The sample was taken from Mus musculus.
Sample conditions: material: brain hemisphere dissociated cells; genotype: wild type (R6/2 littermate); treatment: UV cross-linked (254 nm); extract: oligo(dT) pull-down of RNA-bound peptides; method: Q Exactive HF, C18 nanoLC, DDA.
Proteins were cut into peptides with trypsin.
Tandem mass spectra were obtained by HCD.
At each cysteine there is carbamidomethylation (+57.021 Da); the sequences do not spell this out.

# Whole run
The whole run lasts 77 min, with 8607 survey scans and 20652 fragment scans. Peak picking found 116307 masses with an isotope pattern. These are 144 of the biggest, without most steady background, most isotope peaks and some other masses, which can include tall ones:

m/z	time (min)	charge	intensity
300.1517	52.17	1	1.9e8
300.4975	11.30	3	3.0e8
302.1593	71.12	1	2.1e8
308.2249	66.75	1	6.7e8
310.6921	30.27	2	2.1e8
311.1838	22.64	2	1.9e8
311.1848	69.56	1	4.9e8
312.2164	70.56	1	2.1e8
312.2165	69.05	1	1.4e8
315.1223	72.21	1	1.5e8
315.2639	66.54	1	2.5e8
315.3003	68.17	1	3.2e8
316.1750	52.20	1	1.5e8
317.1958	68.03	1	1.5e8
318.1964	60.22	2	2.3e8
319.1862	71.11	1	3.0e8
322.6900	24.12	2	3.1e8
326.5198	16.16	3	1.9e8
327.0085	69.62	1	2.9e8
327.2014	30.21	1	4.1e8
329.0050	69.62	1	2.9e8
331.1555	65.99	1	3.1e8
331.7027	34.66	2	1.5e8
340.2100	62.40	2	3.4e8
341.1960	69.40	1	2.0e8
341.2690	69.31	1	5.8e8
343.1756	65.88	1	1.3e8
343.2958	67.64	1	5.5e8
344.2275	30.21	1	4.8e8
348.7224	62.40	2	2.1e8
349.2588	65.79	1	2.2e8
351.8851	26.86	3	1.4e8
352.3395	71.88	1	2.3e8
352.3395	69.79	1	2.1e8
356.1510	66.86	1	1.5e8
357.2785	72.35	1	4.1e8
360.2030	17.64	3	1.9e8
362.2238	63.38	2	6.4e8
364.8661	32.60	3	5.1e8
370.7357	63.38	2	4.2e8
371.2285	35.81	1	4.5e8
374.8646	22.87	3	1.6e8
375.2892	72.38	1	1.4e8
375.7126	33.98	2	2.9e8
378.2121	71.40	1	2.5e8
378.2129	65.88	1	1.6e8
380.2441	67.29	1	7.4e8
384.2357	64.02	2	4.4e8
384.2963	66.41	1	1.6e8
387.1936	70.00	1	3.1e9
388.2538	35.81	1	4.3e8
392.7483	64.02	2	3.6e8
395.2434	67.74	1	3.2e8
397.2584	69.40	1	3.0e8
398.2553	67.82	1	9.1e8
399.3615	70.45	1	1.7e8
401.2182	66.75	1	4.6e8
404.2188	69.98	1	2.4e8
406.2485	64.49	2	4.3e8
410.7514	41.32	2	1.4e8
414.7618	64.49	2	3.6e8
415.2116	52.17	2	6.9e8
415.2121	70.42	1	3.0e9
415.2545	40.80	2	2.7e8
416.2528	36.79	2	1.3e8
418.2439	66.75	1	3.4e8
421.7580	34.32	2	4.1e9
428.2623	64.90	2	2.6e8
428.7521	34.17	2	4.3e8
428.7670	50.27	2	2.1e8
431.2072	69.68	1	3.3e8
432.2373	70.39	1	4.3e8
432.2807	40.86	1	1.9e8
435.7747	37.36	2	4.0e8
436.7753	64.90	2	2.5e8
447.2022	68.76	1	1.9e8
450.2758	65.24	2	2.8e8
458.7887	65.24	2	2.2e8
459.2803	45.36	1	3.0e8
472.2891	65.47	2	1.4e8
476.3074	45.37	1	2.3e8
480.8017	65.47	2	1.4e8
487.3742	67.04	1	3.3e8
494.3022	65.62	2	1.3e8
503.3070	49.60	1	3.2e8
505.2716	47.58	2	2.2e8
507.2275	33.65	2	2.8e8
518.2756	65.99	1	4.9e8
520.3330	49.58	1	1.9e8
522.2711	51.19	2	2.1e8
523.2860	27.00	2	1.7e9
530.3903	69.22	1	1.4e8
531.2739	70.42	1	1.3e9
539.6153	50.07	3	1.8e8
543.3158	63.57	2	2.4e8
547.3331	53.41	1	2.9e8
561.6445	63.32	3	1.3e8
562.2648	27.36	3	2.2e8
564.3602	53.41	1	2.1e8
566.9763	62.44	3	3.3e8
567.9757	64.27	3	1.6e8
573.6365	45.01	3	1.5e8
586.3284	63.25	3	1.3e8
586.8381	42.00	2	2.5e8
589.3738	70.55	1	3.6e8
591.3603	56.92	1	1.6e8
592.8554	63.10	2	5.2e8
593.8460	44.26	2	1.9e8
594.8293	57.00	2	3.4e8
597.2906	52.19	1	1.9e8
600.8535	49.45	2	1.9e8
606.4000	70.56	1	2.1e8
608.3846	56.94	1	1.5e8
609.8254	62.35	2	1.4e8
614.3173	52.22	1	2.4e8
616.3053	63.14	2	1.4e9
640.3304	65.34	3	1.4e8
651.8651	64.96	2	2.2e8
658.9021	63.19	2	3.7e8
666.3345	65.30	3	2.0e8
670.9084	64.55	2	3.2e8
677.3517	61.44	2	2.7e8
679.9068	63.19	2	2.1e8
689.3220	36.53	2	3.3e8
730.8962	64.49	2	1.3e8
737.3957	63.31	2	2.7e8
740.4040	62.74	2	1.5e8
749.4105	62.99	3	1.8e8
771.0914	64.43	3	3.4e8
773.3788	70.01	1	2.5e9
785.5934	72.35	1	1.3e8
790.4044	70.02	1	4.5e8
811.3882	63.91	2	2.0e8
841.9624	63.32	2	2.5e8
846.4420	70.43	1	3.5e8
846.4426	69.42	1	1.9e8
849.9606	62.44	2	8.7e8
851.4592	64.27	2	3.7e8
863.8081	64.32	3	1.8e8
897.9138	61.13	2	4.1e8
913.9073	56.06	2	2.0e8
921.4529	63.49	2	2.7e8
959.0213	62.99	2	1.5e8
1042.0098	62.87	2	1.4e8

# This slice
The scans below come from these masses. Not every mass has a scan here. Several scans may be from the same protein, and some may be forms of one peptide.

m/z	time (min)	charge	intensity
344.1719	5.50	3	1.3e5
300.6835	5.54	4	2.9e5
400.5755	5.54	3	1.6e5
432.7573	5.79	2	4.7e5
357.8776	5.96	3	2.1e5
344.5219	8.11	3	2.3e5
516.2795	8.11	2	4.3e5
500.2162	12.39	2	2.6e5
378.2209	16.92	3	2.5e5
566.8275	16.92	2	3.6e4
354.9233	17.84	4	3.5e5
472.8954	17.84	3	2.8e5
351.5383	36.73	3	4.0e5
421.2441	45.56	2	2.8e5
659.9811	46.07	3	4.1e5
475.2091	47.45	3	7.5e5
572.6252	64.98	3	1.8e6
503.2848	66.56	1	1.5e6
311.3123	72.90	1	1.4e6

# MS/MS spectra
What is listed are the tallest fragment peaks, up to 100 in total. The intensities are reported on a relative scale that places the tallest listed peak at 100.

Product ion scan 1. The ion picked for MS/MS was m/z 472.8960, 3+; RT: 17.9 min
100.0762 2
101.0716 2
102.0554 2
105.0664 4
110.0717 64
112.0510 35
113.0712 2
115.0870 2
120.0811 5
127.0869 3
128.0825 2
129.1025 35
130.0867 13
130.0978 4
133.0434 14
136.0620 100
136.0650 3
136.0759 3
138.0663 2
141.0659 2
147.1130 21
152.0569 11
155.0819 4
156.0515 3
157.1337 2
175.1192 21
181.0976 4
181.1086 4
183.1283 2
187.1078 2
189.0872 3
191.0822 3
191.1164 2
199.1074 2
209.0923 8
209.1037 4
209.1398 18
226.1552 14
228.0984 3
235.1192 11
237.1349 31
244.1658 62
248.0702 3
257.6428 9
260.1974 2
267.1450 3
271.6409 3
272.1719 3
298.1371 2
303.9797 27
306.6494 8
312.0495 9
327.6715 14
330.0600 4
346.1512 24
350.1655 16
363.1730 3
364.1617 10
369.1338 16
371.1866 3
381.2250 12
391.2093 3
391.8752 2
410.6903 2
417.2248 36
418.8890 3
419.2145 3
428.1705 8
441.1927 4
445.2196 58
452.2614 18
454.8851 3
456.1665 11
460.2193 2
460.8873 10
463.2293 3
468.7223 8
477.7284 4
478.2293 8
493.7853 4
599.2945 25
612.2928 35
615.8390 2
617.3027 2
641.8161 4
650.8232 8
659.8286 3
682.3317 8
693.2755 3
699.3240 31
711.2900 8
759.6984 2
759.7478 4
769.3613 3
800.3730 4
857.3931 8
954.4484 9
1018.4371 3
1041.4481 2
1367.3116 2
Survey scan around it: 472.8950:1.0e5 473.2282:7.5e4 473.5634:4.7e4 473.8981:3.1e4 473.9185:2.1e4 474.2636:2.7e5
Candidate peptides:
1) EPHVPGTSCAHPK [99%]
From: Shiftless antiviral inhibitor of ribosomal frameshifting protein homolog (Shfl, Q8CAK3)
Matched peaks:
a1	102.0554
immonium H	110.0717
PG-CO internal	127.0869
y1-H2O	129.1025
y1-NH3	130.0867
immonium C(cam)	133.0434
y1	147.1130
PG internal	155.0819
AH-CO internal	181.1086
TS internal	189.0872
y3^2+	191.1164
a2	199.1074
b2-H2O	209.0923
AH internal	209.1037
HV-CO internal	209.1398
y2-H2O	226.1552
PH internal	235.1192
HV internal	237.1349
y2	244.1658
SC internal	248.0702
b5-H2O^2+	271.6409
y5-NH3^2+	298.1371
y5^2+	306.6494
b3-H2O	346.1512
y6^2+	350.1655
b3	364.1617
CAH internal	369.1338
y3	381.2250
HVPG internal	391.2093
b4-H2O	445.2196
y4	452.2614
SCAH internal	456.1665
b4	463.2293
y9-H2O^2+	468.7223
y9^2+	477.7284
b6-H2O	599.2945
y5	612.2928
b6	617.3027
y6	699.3240
y7	800.3730
y8	857.3931
y9	954.4484
b10-H2O	1018.4371

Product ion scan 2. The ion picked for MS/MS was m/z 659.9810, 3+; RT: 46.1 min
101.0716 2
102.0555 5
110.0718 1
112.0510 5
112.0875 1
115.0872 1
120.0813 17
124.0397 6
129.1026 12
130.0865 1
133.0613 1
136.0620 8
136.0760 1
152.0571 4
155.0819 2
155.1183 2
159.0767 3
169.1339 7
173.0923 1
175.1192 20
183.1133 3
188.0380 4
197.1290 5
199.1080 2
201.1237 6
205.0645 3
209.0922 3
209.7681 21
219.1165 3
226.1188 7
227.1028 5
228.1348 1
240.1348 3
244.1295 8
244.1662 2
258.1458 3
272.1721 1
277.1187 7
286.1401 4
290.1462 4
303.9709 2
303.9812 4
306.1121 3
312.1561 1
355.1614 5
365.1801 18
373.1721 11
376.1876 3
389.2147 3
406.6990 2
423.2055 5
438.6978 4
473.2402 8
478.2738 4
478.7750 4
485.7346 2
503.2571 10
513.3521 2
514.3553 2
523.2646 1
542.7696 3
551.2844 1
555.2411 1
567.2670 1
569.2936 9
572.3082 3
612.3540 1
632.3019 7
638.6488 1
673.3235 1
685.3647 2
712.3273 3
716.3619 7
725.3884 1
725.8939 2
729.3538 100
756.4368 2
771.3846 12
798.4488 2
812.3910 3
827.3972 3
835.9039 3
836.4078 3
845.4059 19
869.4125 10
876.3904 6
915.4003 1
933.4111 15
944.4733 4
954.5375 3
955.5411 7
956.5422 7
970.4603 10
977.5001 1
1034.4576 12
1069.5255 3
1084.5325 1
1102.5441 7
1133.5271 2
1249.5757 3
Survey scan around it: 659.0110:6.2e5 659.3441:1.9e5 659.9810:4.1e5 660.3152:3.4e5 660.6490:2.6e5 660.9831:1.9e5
Candidate peptides:
1) DKEPVFEVTGM[Oxidation]PENVDR [99%]
From: RNA-binding E3 ubiquitin-protein ligase MEX3C (Mex3c, Q05A36) (or a close relative)
Matched peaks:
immonium E	102.0555
immonium R-NH3	112.0875
immonium F	120.0813
TG internal	159.0767
PV-CO internal	169.1339
y1	175.1192
VT-H2O internal	183.1133
PV internal	197.1290
VT internal	201.1237
GM[Oxidation] internal	205.0645
b2-H2O	226.1188
b2-NH3	227.1028
KE-H2O internal	240.1348
b2	244.1295
KE internal	258.1458
FE internal	277.1187
y2	290.1462
TGM[Oxidation] internal	306.1121
b3-H2O	355.1614
y6^2+	365.1801
b3	373.1721
VFE internal	376.1876
y3	389.2147
y7-CH4SO^2+	406.6990
b7^2+	423.2055
y7^2+	438.6978
EPVF internal	473.2402
y4	503.2571
b9^2+	523.2646
b10-H2O^2+	542.7696
b5-H2O	551.2844
PENVD internal	555.2411
y10^2+	567.2670
b5	569.2936
PVFEV internal	572.3082
y5	632.3019
parent-CH4SO^3+	638.6488
y6-NH3	712.3273
b6	716.3619
y6	729.3538
y7-CH4SO	812.3910
b7-H2O	827.3972
b7	845.4059
y8-CH4SO	869.4125
y7	876.3904
y8-H2O	915.4003
y8	933.4111
b8	944.4733
y9-CH4SO	970.4603
y9	1034.4576
y10-CH4SO	1069.5255
b10-H2O	1084.5325
b10	1102.5441
y10	1133.5271
b11	1249.5757

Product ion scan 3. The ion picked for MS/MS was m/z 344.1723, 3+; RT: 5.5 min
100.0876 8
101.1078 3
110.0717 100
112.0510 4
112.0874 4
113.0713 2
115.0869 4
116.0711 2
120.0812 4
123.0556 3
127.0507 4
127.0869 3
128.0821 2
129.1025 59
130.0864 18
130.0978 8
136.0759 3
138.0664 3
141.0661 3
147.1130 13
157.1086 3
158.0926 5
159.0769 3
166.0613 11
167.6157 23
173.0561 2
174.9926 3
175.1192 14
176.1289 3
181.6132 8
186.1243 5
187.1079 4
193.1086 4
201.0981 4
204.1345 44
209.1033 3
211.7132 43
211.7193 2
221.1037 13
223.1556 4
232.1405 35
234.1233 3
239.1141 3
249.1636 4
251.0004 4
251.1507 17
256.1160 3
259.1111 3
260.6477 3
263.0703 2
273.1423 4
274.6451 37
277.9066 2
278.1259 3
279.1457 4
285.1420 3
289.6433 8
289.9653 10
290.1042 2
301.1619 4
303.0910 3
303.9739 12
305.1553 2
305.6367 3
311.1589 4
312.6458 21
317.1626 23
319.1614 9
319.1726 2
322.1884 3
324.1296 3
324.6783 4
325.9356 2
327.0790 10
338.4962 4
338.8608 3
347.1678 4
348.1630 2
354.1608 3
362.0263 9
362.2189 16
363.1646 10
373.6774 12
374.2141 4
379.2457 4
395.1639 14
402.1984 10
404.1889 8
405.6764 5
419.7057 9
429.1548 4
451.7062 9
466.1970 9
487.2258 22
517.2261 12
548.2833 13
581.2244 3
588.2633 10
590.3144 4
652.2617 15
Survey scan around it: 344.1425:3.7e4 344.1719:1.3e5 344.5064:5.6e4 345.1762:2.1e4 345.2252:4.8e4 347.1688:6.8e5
Candidate peptides:
1) KIHADM[Oxidation]DGK [99%]
From: PH and SEC7 domain-containing protein 3 (Psd3, Q2PFD7)
Matched peaks:
a1	101.1078
immonium H	110.0717
y1-H2O	129.1025
y1-NH3	130.0864
y1	147.1130
b3-NH3^2+	181.6132
y2-H2O	186.1243
y2-NH3	187.1079
y2	204.1345
b5-NH3^2+	274.6451
y3	319.1614
IHA internal	322.1884
HAD internal	324.1296
parent-NH3^3+	338.4962
b6-NH3^2+	348.1630
b3-NH3	362.2189
y7-CH4SO^2+	363.1646
b3	379.2457
y7^2+	395.1639
y4-CH4SO	402.1984
b7-NH3^2+	405.6764
y8-CH4SO^2+	419.7057
y8^2+	451.7062
y4	466.1970
y5-CH4SO	517.2261
b5-NH3	548.2833
y5	581.2244
y6-CH4SO	588.2633
y6	652.2617

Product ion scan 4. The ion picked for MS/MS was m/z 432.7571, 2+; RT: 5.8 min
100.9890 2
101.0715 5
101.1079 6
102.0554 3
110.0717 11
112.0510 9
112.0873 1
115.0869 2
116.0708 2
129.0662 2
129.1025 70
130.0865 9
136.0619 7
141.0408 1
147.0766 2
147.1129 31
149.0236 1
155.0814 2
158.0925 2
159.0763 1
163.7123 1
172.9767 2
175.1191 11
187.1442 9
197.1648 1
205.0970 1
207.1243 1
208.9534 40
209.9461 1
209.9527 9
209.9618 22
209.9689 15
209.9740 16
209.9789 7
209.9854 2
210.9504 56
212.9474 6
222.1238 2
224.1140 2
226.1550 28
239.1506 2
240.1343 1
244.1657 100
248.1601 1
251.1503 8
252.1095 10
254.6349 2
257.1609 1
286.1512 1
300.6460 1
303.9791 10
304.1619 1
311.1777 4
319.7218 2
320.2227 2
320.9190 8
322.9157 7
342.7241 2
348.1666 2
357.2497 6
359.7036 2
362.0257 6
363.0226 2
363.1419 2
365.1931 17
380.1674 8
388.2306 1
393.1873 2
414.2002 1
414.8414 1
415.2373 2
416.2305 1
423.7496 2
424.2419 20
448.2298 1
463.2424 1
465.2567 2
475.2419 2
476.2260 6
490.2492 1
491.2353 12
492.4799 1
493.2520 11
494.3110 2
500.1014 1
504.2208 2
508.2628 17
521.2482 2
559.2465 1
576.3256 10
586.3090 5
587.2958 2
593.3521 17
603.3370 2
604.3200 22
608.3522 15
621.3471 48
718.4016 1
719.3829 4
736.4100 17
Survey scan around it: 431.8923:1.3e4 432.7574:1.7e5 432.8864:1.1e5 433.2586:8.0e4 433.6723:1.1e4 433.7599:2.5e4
Candidate peptides:
1) KQNHLPK [99%]
From: Shiftless antiviral inhibitor of ribosomal frameshifting protein homolog (Shfl, Q8CAK3)
Matched peaks:
immonium Q	101.0715
a1	101.1079
immonium H	110.0717
y1-H2O	129.1025
y1-NH3	130.0865
y1	147.1129
NH-CO internal	224.1140
y2-H2O	226.1550
b2-H2O	239.1506
b2-NH3	240.1343
y2	244.1657
HL internal	251.1503
NH internal	252.1095
b4^2+	254.6349
b2	257.1609
b5^2+	311.1777
y3	357.2497
b6^2+	359.7036
NHL internal	365.1931
QNH internal	380.1674
parent-H2O^2+	423.7496
parent-NH3^2+	424.2419
b4-H2O	490.2492
b4-NH3	491.2353
QNHL internal	493.2520
y4	494.3110
b4	508.2628
a5	593.3521
b5-H2O	603.3370
b5-NH3	604.3200
y5	608.3522
b5	621.3471
b6	718.4016
y6-NH3	719.3829
y6	736.4100

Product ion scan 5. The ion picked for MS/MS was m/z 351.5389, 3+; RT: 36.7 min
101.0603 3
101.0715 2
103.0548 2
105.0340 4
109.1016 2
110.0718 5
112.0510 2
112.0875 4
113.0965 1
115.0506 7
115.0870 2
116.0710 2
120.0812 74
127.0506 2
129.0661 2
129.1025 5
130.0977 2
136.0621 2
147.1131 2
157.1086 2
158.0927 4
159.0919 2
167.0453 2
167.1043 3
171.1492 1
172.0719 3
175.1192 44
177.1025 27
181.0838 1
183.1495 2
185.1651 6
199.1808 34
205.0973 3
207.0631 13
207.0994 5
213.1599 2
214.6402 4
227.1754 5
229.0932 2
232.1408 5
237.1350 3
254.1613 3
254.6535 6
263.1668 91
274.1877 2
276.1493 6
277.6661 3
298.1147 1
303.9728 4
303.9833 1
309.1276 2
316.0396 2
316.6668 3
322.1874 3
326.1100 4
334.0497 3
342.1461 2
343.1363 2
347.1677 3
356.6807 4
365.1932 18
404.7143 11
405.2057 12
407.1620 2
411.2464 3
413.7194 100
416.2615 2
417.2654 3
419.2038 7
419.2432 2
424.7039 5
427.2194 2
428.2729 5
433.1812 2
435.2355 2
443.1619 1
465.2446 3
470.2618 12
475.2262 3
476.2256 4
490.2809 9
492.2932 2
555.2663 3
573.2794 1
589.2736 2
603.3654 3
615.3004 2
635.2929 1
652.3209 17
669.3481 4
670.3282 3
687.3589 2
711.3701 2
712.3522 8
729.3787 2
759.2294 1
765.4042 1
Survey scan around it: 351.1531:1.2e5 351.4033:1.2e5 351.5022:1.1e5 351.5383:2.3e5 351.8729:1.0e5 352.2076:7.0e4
Candidate peptides:
1) ILPPRWDR [99%]
From: Shiftless antiviral inhibitor of ribosomal frameshifting protein homolog (Shfl, Q8CAK3)
Matched peaks:
immonium R-NH3	112.0875
y1-H2O	157.1086
y1-NH3	158.0927
immonium W	159.0919
y1	175.1192
a2	199.1808
b2	227.1754
y6^3+	276.1493
y4^2+	316.6668
y5-NH3^2+	356.6807
y5^2+	365.1932
y6-H2O^2+	404.7143
y6-NH3^2+	405.2057
y6^2+	413.7194
y7^2+	470.2618
y3	476.2256
PRWD internal	555.2663
y4-NH3	615.3004
PPRWD internal	652.3209
y5-H2O	711.3701
y5-NH3	712.3522
y5	729.3787

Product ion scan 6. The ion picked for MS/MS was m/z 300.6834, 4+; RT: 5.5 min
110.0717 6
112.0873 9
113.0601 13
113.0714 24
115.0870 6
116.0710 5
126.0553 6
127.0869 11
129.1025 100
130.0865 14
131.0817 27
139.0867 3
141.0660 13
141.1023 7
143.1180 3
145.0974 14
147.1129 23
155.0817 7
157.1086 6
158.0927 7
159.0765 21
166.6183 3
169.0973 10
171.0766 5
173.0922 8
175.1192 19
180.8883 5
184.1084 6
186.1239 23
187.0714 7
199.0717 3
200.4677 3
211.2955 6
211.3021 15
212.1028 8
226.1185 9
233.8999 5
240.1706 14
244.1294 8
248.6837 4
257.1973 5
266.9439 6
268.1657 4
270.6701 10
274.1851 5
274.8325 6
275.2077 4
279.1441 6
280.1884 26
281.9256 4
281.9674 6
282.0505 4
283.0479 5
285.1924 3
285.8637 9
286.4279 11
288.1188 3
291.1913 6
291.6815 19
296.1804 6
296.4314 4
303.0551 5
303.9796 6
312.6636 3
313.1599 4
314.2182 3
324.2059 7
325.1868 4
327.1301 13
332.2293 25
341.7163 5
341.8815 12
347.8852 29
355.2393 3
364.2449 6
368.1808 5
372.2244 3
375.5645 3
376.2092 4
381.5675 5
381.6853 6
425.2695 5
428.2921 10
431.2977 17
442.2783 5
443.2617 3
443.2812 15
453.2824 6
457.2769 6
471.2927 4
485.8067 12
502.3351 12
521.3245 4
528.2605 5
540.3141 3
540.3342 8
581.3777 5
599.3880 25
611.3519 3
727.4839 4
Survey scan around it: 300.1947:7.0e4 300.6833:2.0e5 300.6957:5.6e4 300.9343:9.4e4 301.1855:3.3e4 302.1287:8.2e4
Candidate peptides:
1) GTADKKPAVGKK [99%]
From: Large ribosomal subunit protein uL4 (Rpl4, Q9D8E6)
Matched peaks:
y1-H2O	129.1025
y1-NH3	130.0865
a2	131.0817
b2-H2O	141.0660
y1	147.1129
b2	159.0765
y3^2+	166.6183
y6^3+	200.4677
b3-H2O	212.1028
y2-H2O	257.1973
PAV internal	268.1657
y2	275.2077
VGK internal	285.1924
y8^3+	285.8637
y11^4+	286.4279
TAD internal	288.1188
y6-NH3^2+	291.6815
parent-H2O^4+	296.1804
parent-H2O^4+ isotope	296.4314
y3-H2O	314.2182
y9^3+	324.2059
PAVG internal	325.1868
b4-H2O	327.1301
y3	332.2293
y10^3+	347.8852
y7^2+	364.2449
DKK internal	372.2244
b8-H2O^2+	376.2092
y11^3+	381.5675
y8^2+	428.2921
y4	431.2977
ADKK internal	443.2617
PAVGK internal	453.2824
y9^2+	485.8067
y5	502.3351
y10^2+	521.3245
y6	599.3880
y7	727.4839

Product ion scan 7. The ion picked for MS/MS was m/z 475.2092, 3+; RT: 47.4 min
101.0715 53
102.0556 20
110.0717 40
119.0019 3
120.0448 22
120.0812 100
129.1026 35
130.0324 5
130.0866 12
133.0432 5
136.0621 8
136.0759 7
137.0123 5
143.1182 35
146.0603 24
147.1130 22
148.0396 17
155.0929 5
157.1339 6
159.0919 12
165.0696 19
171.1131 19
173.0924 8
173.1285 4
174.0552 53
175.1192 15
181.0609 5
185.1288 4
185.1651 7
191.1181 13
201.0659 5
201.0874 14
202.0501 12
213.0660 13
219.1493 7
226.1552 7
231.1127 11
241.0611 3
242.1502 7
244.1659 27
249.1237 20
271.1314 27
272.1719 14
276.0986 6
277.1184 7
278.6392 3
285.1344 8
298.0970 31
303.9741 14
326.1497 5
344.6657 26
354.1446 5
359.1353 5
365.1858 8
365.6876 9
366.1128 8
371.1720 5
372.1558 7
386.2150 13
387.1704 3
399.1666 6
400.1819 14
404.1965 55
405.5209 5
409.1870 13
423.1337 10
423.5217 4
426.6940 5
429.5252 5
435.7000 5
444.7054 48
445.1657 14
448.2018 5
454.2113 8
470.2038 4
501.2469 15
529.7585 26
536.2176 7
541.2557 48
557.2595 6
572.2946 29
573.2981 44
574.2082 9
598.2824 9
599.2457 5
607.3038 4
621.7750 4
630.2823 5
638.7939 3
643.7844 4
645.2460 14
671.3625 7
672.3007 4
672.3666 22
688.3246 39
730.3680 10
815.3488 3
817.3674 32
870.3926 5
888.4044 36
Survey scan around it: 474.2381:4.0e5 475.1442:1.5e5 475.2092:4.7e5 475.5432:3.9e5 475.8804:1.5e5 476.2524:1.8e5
Candidate peptides:
1) M[Oxidation]W[Dioxidation]GLAEFHCPK [90%]
From: Shiftless antiviral inhibitor of ribosomal frameshifting protein homolog (Shfl, Q8CAK3)
Matched peaks:
immonium E	102.0556
immonium H	110.0717
immonium F	120.0812
y1-H2O	129.1026
y1-NH3	130.0866
immonium C(cam)	133.0432
GL-CO internal	143.1182
y1	147.1130
LA-CO internal	157.1339
immonium W	159.0919
GL internal	171.1131
AE-CO internal	173.0924
LA internal	185.1288
AE internal	201.0874
y2-H2O	226.1552
GLA internal	242.1502
y2	244.1659
EF-CO internal	249.1237
y4^2+	271.1314
W[Dioxidation]G internal	276.0986
EF internal	277.1184
FH internal	285.1344
HC internal	298.0970
y5^2+	344.6657
b3-CH4SO	359.1353
b2	366.1128
y3-NH3	387.1704
y6-H2O^2+	400.1819
y3	404.1965
y6^2+	409.1870
b3	423.1337
y7-H2O^2+	435.7000
y7^2+	444.7054
FHC internal	445.1657
y8^2+	501.2469
y9^2+	529.7585
b4	536.2176
y4	541.2557
EFHC internal	574.2082
y10-NH3^2+	630.2823
y10^2+	638.7939
b6-CH4SO	672.3007
y5	688.3246
y6	817.3674
y7-H2O	870.3926
y7	888.4044

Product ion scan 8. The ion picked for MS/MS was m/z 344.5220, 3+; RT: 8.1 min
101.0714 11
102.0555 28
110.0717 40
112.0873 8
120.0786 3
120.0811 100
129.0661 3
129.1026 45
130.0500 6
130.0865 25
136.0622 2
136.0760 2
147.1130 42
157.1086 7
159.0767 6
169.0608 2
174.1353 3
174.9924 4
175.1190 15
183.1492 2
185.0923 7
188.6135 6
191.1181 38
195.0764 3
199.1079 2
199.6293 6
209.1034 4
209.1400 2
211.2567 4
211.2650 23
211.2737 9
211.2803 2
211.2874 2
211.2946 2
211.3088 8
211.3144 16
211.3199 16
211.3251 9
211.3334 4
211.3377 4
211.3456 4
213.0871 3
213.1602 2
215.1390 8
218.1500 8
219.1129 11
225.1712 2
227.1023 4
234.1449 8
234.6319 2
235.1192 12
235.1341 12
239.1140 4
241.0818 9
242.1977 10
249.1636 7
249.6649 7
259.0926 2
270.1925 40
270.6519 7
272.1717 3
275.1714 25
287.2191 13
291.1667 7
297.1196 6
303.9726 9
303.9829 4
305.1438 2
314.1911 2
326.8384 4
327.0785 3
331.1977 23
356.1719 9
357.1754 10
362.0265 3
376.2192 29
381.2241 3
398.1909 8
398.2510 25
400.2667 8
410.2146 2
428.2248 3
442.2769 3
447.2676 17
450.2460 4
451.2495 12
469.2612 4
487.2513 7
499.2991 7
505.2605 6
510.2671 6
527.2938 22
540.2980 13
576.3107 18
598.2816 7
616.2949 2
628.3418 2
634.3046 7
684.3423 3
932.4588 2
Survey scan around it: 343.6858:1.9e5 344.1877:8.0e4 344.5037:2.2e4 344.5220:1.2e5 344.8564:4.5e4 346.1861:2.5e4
Candidate peptides:
1) RLQEETGAK [99%]
From: KH domain-containing, RNA-binding, signal transduction-associated protein 1 (Khdrbs1, Q60749) (or a close relative)
Matched peaks:
immonium Q	101.0714
immonium E	102.0555
immonium R-NH3	112.0873
y1-H2O	129.1026
y1-NH3	130.0865
y1	147.1130
y4^2+	188.6135
b3-NH3^2+	191.1181
b3^2+	199.6293
y2	218.1500
a2	242.1977
b2	270.1925
y3	275.1714
y4	376.2192
b3-NH3	381.2241
b3	398.2510
y5-H2O	487.2513
a4	499.2991
y5	505.2605
b4-NH3	510.2671
b4	527.2938
y6-H2O	616.2949
y6	634.3046

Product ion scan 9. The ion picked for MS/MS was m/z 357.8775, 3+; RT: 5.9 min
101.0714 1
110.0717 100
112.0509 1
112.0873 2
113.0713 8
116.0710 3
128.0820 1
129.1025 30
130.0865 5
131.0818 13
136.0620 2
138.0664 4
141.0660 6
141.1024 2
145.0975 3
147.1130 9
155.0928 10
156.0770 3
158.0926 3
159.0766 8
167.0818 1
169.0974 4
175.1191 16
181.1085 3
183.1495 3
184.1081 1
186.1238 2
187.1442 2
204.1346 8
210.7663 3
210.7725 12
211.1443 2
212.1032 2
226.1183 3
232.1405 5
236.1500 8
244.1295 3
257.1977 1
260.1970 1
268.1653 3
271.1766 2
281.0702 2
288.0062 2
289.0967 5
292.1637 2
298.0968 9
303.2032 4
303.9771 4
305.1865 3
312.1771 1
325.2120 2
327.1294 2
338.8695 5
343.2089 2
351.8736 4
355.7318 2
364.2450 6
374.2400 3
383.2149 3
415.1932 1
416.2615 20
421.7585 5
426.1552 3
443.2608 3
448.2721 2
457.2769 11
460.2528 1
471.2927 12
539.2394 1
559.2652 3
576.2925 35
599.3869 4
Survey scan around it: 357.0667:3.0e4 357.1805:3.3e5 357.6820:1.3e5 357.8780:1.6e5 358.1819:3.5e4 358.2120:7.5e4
Relative to scan 6, the neutral mass is about 128.09 Da lighter. Recurring here: that scan's b2 and y1. Moved by the same mass: that scan's y3 to 204.1346 (y2 here), y4 to 303.2032 (y3 here), y5 to 374.2400 (y4 here), y6 to 471.2927 (y5 here), y7 to 599.3869 (y6 here).
Candidate peptides:
1) GTADKKPAVGK [99%]
From: Large ribosomal subunit protein uL4 (Rpl4, Q9D8E6)
Matched peaks:
y1-H2O	129.1025
y1-NH3	130.0865
a2	131.0818
b2-H2O	141.0660
y1	147.1130
b2	159.0766
y2-H2O	186.1238
y2	204.1346
b3-H2O	212.1032
y5^2+	236.1500
PAV internal	268.1653
b6-H2O^2+	292.1637
y3	303.2032
y9^3+	305.1865
b4-H2O	327.1294
y10^3+	338.8695
parent-H2O^3+	351.8736
y7-NH3^2+	355.7318
y7^2+	364.2450
y4	374.2400
y8^2+	421.7585
ADKK internal	443.2608
y9-H2O^2+	448.2721
y9^2+	457.2769
y5	471.2927
y6	599.3869

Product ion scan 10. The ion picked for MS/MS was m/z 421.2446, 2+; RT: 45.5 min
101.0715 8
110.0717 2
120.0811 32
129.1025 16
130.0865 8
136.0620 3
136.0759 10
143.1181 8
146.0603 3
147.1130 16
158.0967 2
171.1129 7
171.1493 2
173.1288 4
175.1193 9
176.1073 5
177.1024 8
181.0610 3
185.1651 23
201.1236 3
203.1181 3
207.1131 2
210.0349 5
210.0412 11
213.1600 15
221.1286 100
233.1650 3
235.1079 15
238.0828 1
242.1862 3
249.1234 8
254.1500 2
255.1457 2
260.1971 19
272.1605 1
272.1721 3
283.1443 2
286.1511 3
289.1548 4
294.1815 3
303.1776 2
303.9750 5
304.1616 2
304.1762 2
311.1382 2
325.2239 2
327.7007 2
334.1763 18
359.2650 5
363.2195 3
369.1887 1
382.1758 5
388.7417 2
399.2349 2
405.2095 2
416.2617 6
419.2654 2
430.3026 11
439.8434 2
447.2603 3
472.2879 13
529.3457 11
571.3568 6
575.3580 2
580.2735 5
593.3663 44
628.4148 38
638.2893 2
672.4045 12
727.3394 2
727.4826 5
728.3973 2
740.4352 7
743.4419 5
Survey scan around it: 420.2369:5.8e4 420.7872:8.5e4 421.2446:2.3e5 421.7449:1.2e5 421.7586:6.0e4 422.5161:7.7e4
Candidate peptides:
1) TFYAVLK [99%]
From: PH and SEC7 domain-containing protein 3 (Psd3, Q2PFD7)
Matched peaks:
immonium F	120.0811
y1-H2O	129.1025
y1-NH3	130.0865
immonium Y	136.0759
AV-CO internal	143.1181
y1	147.1130
AV internal	171.1129
VL-CO internal	185.1651
YA-CO internal	207.1131
VL internal	213.1600
a2	221.1286
YA internal	235.1079
y2-H2O	242.1862
b2	249.1234
y2	260.1971
FY-CO internal	283.1443
FY internal	311.1382
YAV internal	334.1763
y3	359.2650
FYA internal	382.1758
y4	430.3026
YAVL internal	447.2603
y5	593.3663
y6	740.4352

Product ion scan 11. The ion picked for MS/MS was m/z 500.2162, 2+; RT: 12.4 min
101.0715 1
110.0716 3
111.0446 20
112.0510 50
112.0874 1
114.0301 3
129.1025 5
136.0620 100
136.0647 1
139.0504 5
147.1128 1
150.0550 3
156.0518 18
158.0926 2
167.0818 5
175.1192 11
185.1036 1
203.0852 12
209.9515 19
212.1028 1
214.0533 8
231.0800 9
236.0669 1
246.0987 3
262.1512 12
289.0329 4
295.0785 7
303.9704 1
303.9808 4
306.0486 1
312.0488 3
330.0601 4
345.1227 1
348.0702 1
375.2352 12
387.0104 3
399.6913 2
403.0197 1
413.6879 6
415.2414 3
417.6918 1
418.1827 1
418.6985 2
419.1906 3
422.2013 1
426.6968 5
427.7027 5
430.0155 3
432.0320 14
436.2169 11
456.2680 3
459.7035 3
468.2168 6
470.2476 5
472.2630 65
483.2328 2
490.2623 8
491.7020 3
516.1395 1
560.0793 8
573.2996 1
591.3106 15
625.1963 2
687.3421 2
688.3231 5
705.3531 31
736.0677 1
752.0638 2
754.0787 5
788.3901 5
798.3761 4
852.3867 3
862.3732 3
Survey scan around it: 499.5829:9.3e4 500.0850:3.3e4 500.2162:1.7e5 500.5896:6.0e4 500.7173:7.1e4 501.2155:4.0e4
Candidate peptides:
1) M[Oxidation]M[Oxidation]NTDLSR [99%]
From: Large ribosomal subunit protein uL4 (Rpl4, Q9D8E6)
Matched peaks:
immonium R-NH3	112.0874
y1-NH3	158.0926
y1	175.1192
b2-CH4SO	231.0800
y2	262.1512
b2	295.0785
b3-CH4SO	345.1227
y3	375.2352
y7-H2O^2+	417.6918
y7-NH3^2+	418.1827
y7^2+	426.6968
parent-CH4SO^2+	468.2168
y4	490.2623
parent-NH3^2+	491.7020
y5-H2O	573.2996
y5	591.3106
b5	625.1963
y6-H2O	687.3421
y6-NH3	688.3231
y6	705.3531
y7-CH4SO	788.3901
y7	852.3867

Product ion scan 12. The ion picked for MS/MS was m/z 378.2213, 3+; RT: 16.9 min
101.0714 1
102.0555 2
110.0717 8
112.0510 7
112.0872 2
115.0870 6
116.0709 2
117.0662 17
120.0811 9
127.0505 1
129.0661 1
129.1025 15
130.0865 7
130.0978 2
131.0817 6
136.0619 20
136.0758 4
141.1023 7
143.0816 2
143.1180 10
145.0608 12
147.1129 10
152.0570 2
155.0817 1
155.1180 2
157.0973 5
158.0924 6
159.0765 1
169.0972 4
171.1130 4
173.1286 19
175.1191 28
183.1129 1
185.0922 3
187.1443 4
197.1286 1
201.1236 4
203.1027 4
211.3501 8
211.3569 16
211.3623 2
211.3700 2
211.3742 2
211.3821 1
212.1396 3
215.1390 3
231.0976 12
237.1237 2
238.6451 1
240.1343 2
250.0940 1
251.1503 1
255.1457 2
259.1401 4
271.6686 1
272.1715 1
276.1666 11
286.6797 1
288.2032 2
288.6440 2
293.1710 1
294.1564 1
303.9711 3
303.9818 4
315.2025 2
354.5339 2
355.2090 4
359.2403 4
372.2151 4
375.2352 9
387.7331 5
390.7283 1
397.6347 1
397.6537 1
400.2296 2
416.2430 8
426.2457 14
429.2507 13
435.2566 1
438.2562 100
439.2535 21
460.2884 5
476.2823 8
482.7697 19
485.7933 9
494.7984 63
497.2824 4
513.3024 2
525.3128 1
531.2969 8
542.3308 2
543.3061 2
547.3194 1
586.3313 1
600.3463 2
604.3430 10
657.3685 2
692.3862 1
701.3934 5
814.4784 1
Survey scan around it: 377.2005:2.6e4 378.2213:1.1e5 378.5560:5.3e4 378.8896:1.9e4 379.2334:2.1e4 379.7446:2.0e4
Candidate peptides:
1) GSITR[Methyl]GATVTR [90%]
From: KH domain-containing, RNA-binding, signal transduction-associated protein 1 (Khdrbs1, Q60749)
Matched peaks:
GA-CO internal	101.0714
immonium R-NH3	112.0872
a2	117.0662
b2-H2O	127.0505
GA internal	129.0661
b2	145.0608
y1-NH3	158.0924
SI-CO internal	173.1286
y1	175.1191
SI-H2O internal	183.1129
IT-CO internal	187.1443
IT-H2O internal	197.1286
SI internal	201.1236
IT internal	215.1390
y4^2+	238.6451
b3-H2O	240.1343
y2-NH3	259.1401
TR[Methyl] internal	272.1715
y2	276.1666
parent-H2O^3+	372.2151
y3	375.2352
y7^2+	387.7331
TR[Methyl]GA internal	400.2296
b9^2+	429.2507
y8^2+	438.2562
y4	476.2823
y9-H2O^2+	485.7933
y9^2+	494.7984
y5	547.3194
b6	586.3313
y6	604.3430
b7	657.3685

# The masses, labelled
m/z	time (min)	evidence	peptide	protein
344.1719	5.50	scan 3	KIHADM[Oxidation]DGK	Psd3
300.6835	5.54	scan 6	GTADKKPAVGKK	Rpl4
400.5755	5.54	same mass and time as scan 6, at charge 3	GTADKKPAVGKK	Rpl4
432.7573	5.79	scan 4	KQNHLPK	Shfl
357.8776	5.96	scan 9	GTADKKPAVGK	Rpl4
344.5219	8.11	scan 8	RLQEETGAK	Khdrbs1 (or a close relative)
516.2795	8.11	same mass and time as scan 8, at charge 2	RLQEETGAK	Khdrbs1 (or a close relative)
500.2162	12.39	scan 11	M[Oxidation]M[Oxidation]NTDLSR	Rpl4
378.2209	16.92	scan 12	GSITR[Methyl]GATVTR	Khdrbs1
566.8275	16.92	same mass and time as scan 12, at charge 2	GSITR[Methyl]GATVTR	Khdrbs1
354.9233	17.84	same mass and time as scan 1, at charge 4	EPHVPGTSCAHPK	Shfl
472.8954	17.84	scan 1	EPHVPGTSCAHPK	Shfl
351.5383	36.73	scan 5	ILPPRWDR	Shfl
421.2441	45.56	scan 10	TFYAVLK	Psd3
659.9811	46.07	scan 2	DKEPVFEVTGM[Oxidation]PENVDR	Mex3c (or a close relative)
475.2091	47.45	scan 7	M[Oxidation]W[Dioxidation]GLAEFHCPK	Shfl
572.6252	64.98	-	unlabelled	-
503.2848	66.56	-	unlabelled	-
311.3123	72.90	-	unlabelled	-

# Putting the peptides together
- Scans 1, 4, 5 and 7: 4 peptides of Shiftless antiviral inhibitor of ribosomal frameshifting protein homolog (Shfl, Q8CAK3). These scans cover residues 147-157, 186-193, 215-227 and 230-236 of its 290 residues.
- Scans 3 and 10: 2 peptides of PH and SEC7 domain-containing protein 3 (Psd3, Q2PFD7). These scans cover residues 784-792 and 803-809 of its 1037 residues.
- Scans 6, 9 and 11: 3 peptides of Large ribosomal subunit protein uL4 (Rpl4, Q9D8E6). These scans cover residues 284-291 and 373-384 of its 419 residues.
- Scans 8 and 12: 2 peptides of KH domain-containing, RNA-binding, signal transduction-associated protein 1 (Khdrbs1, Q60749). These scans cover residues 186-194 and 321-331 of its 443 residues. 1 of the peptides could also come from a close relative.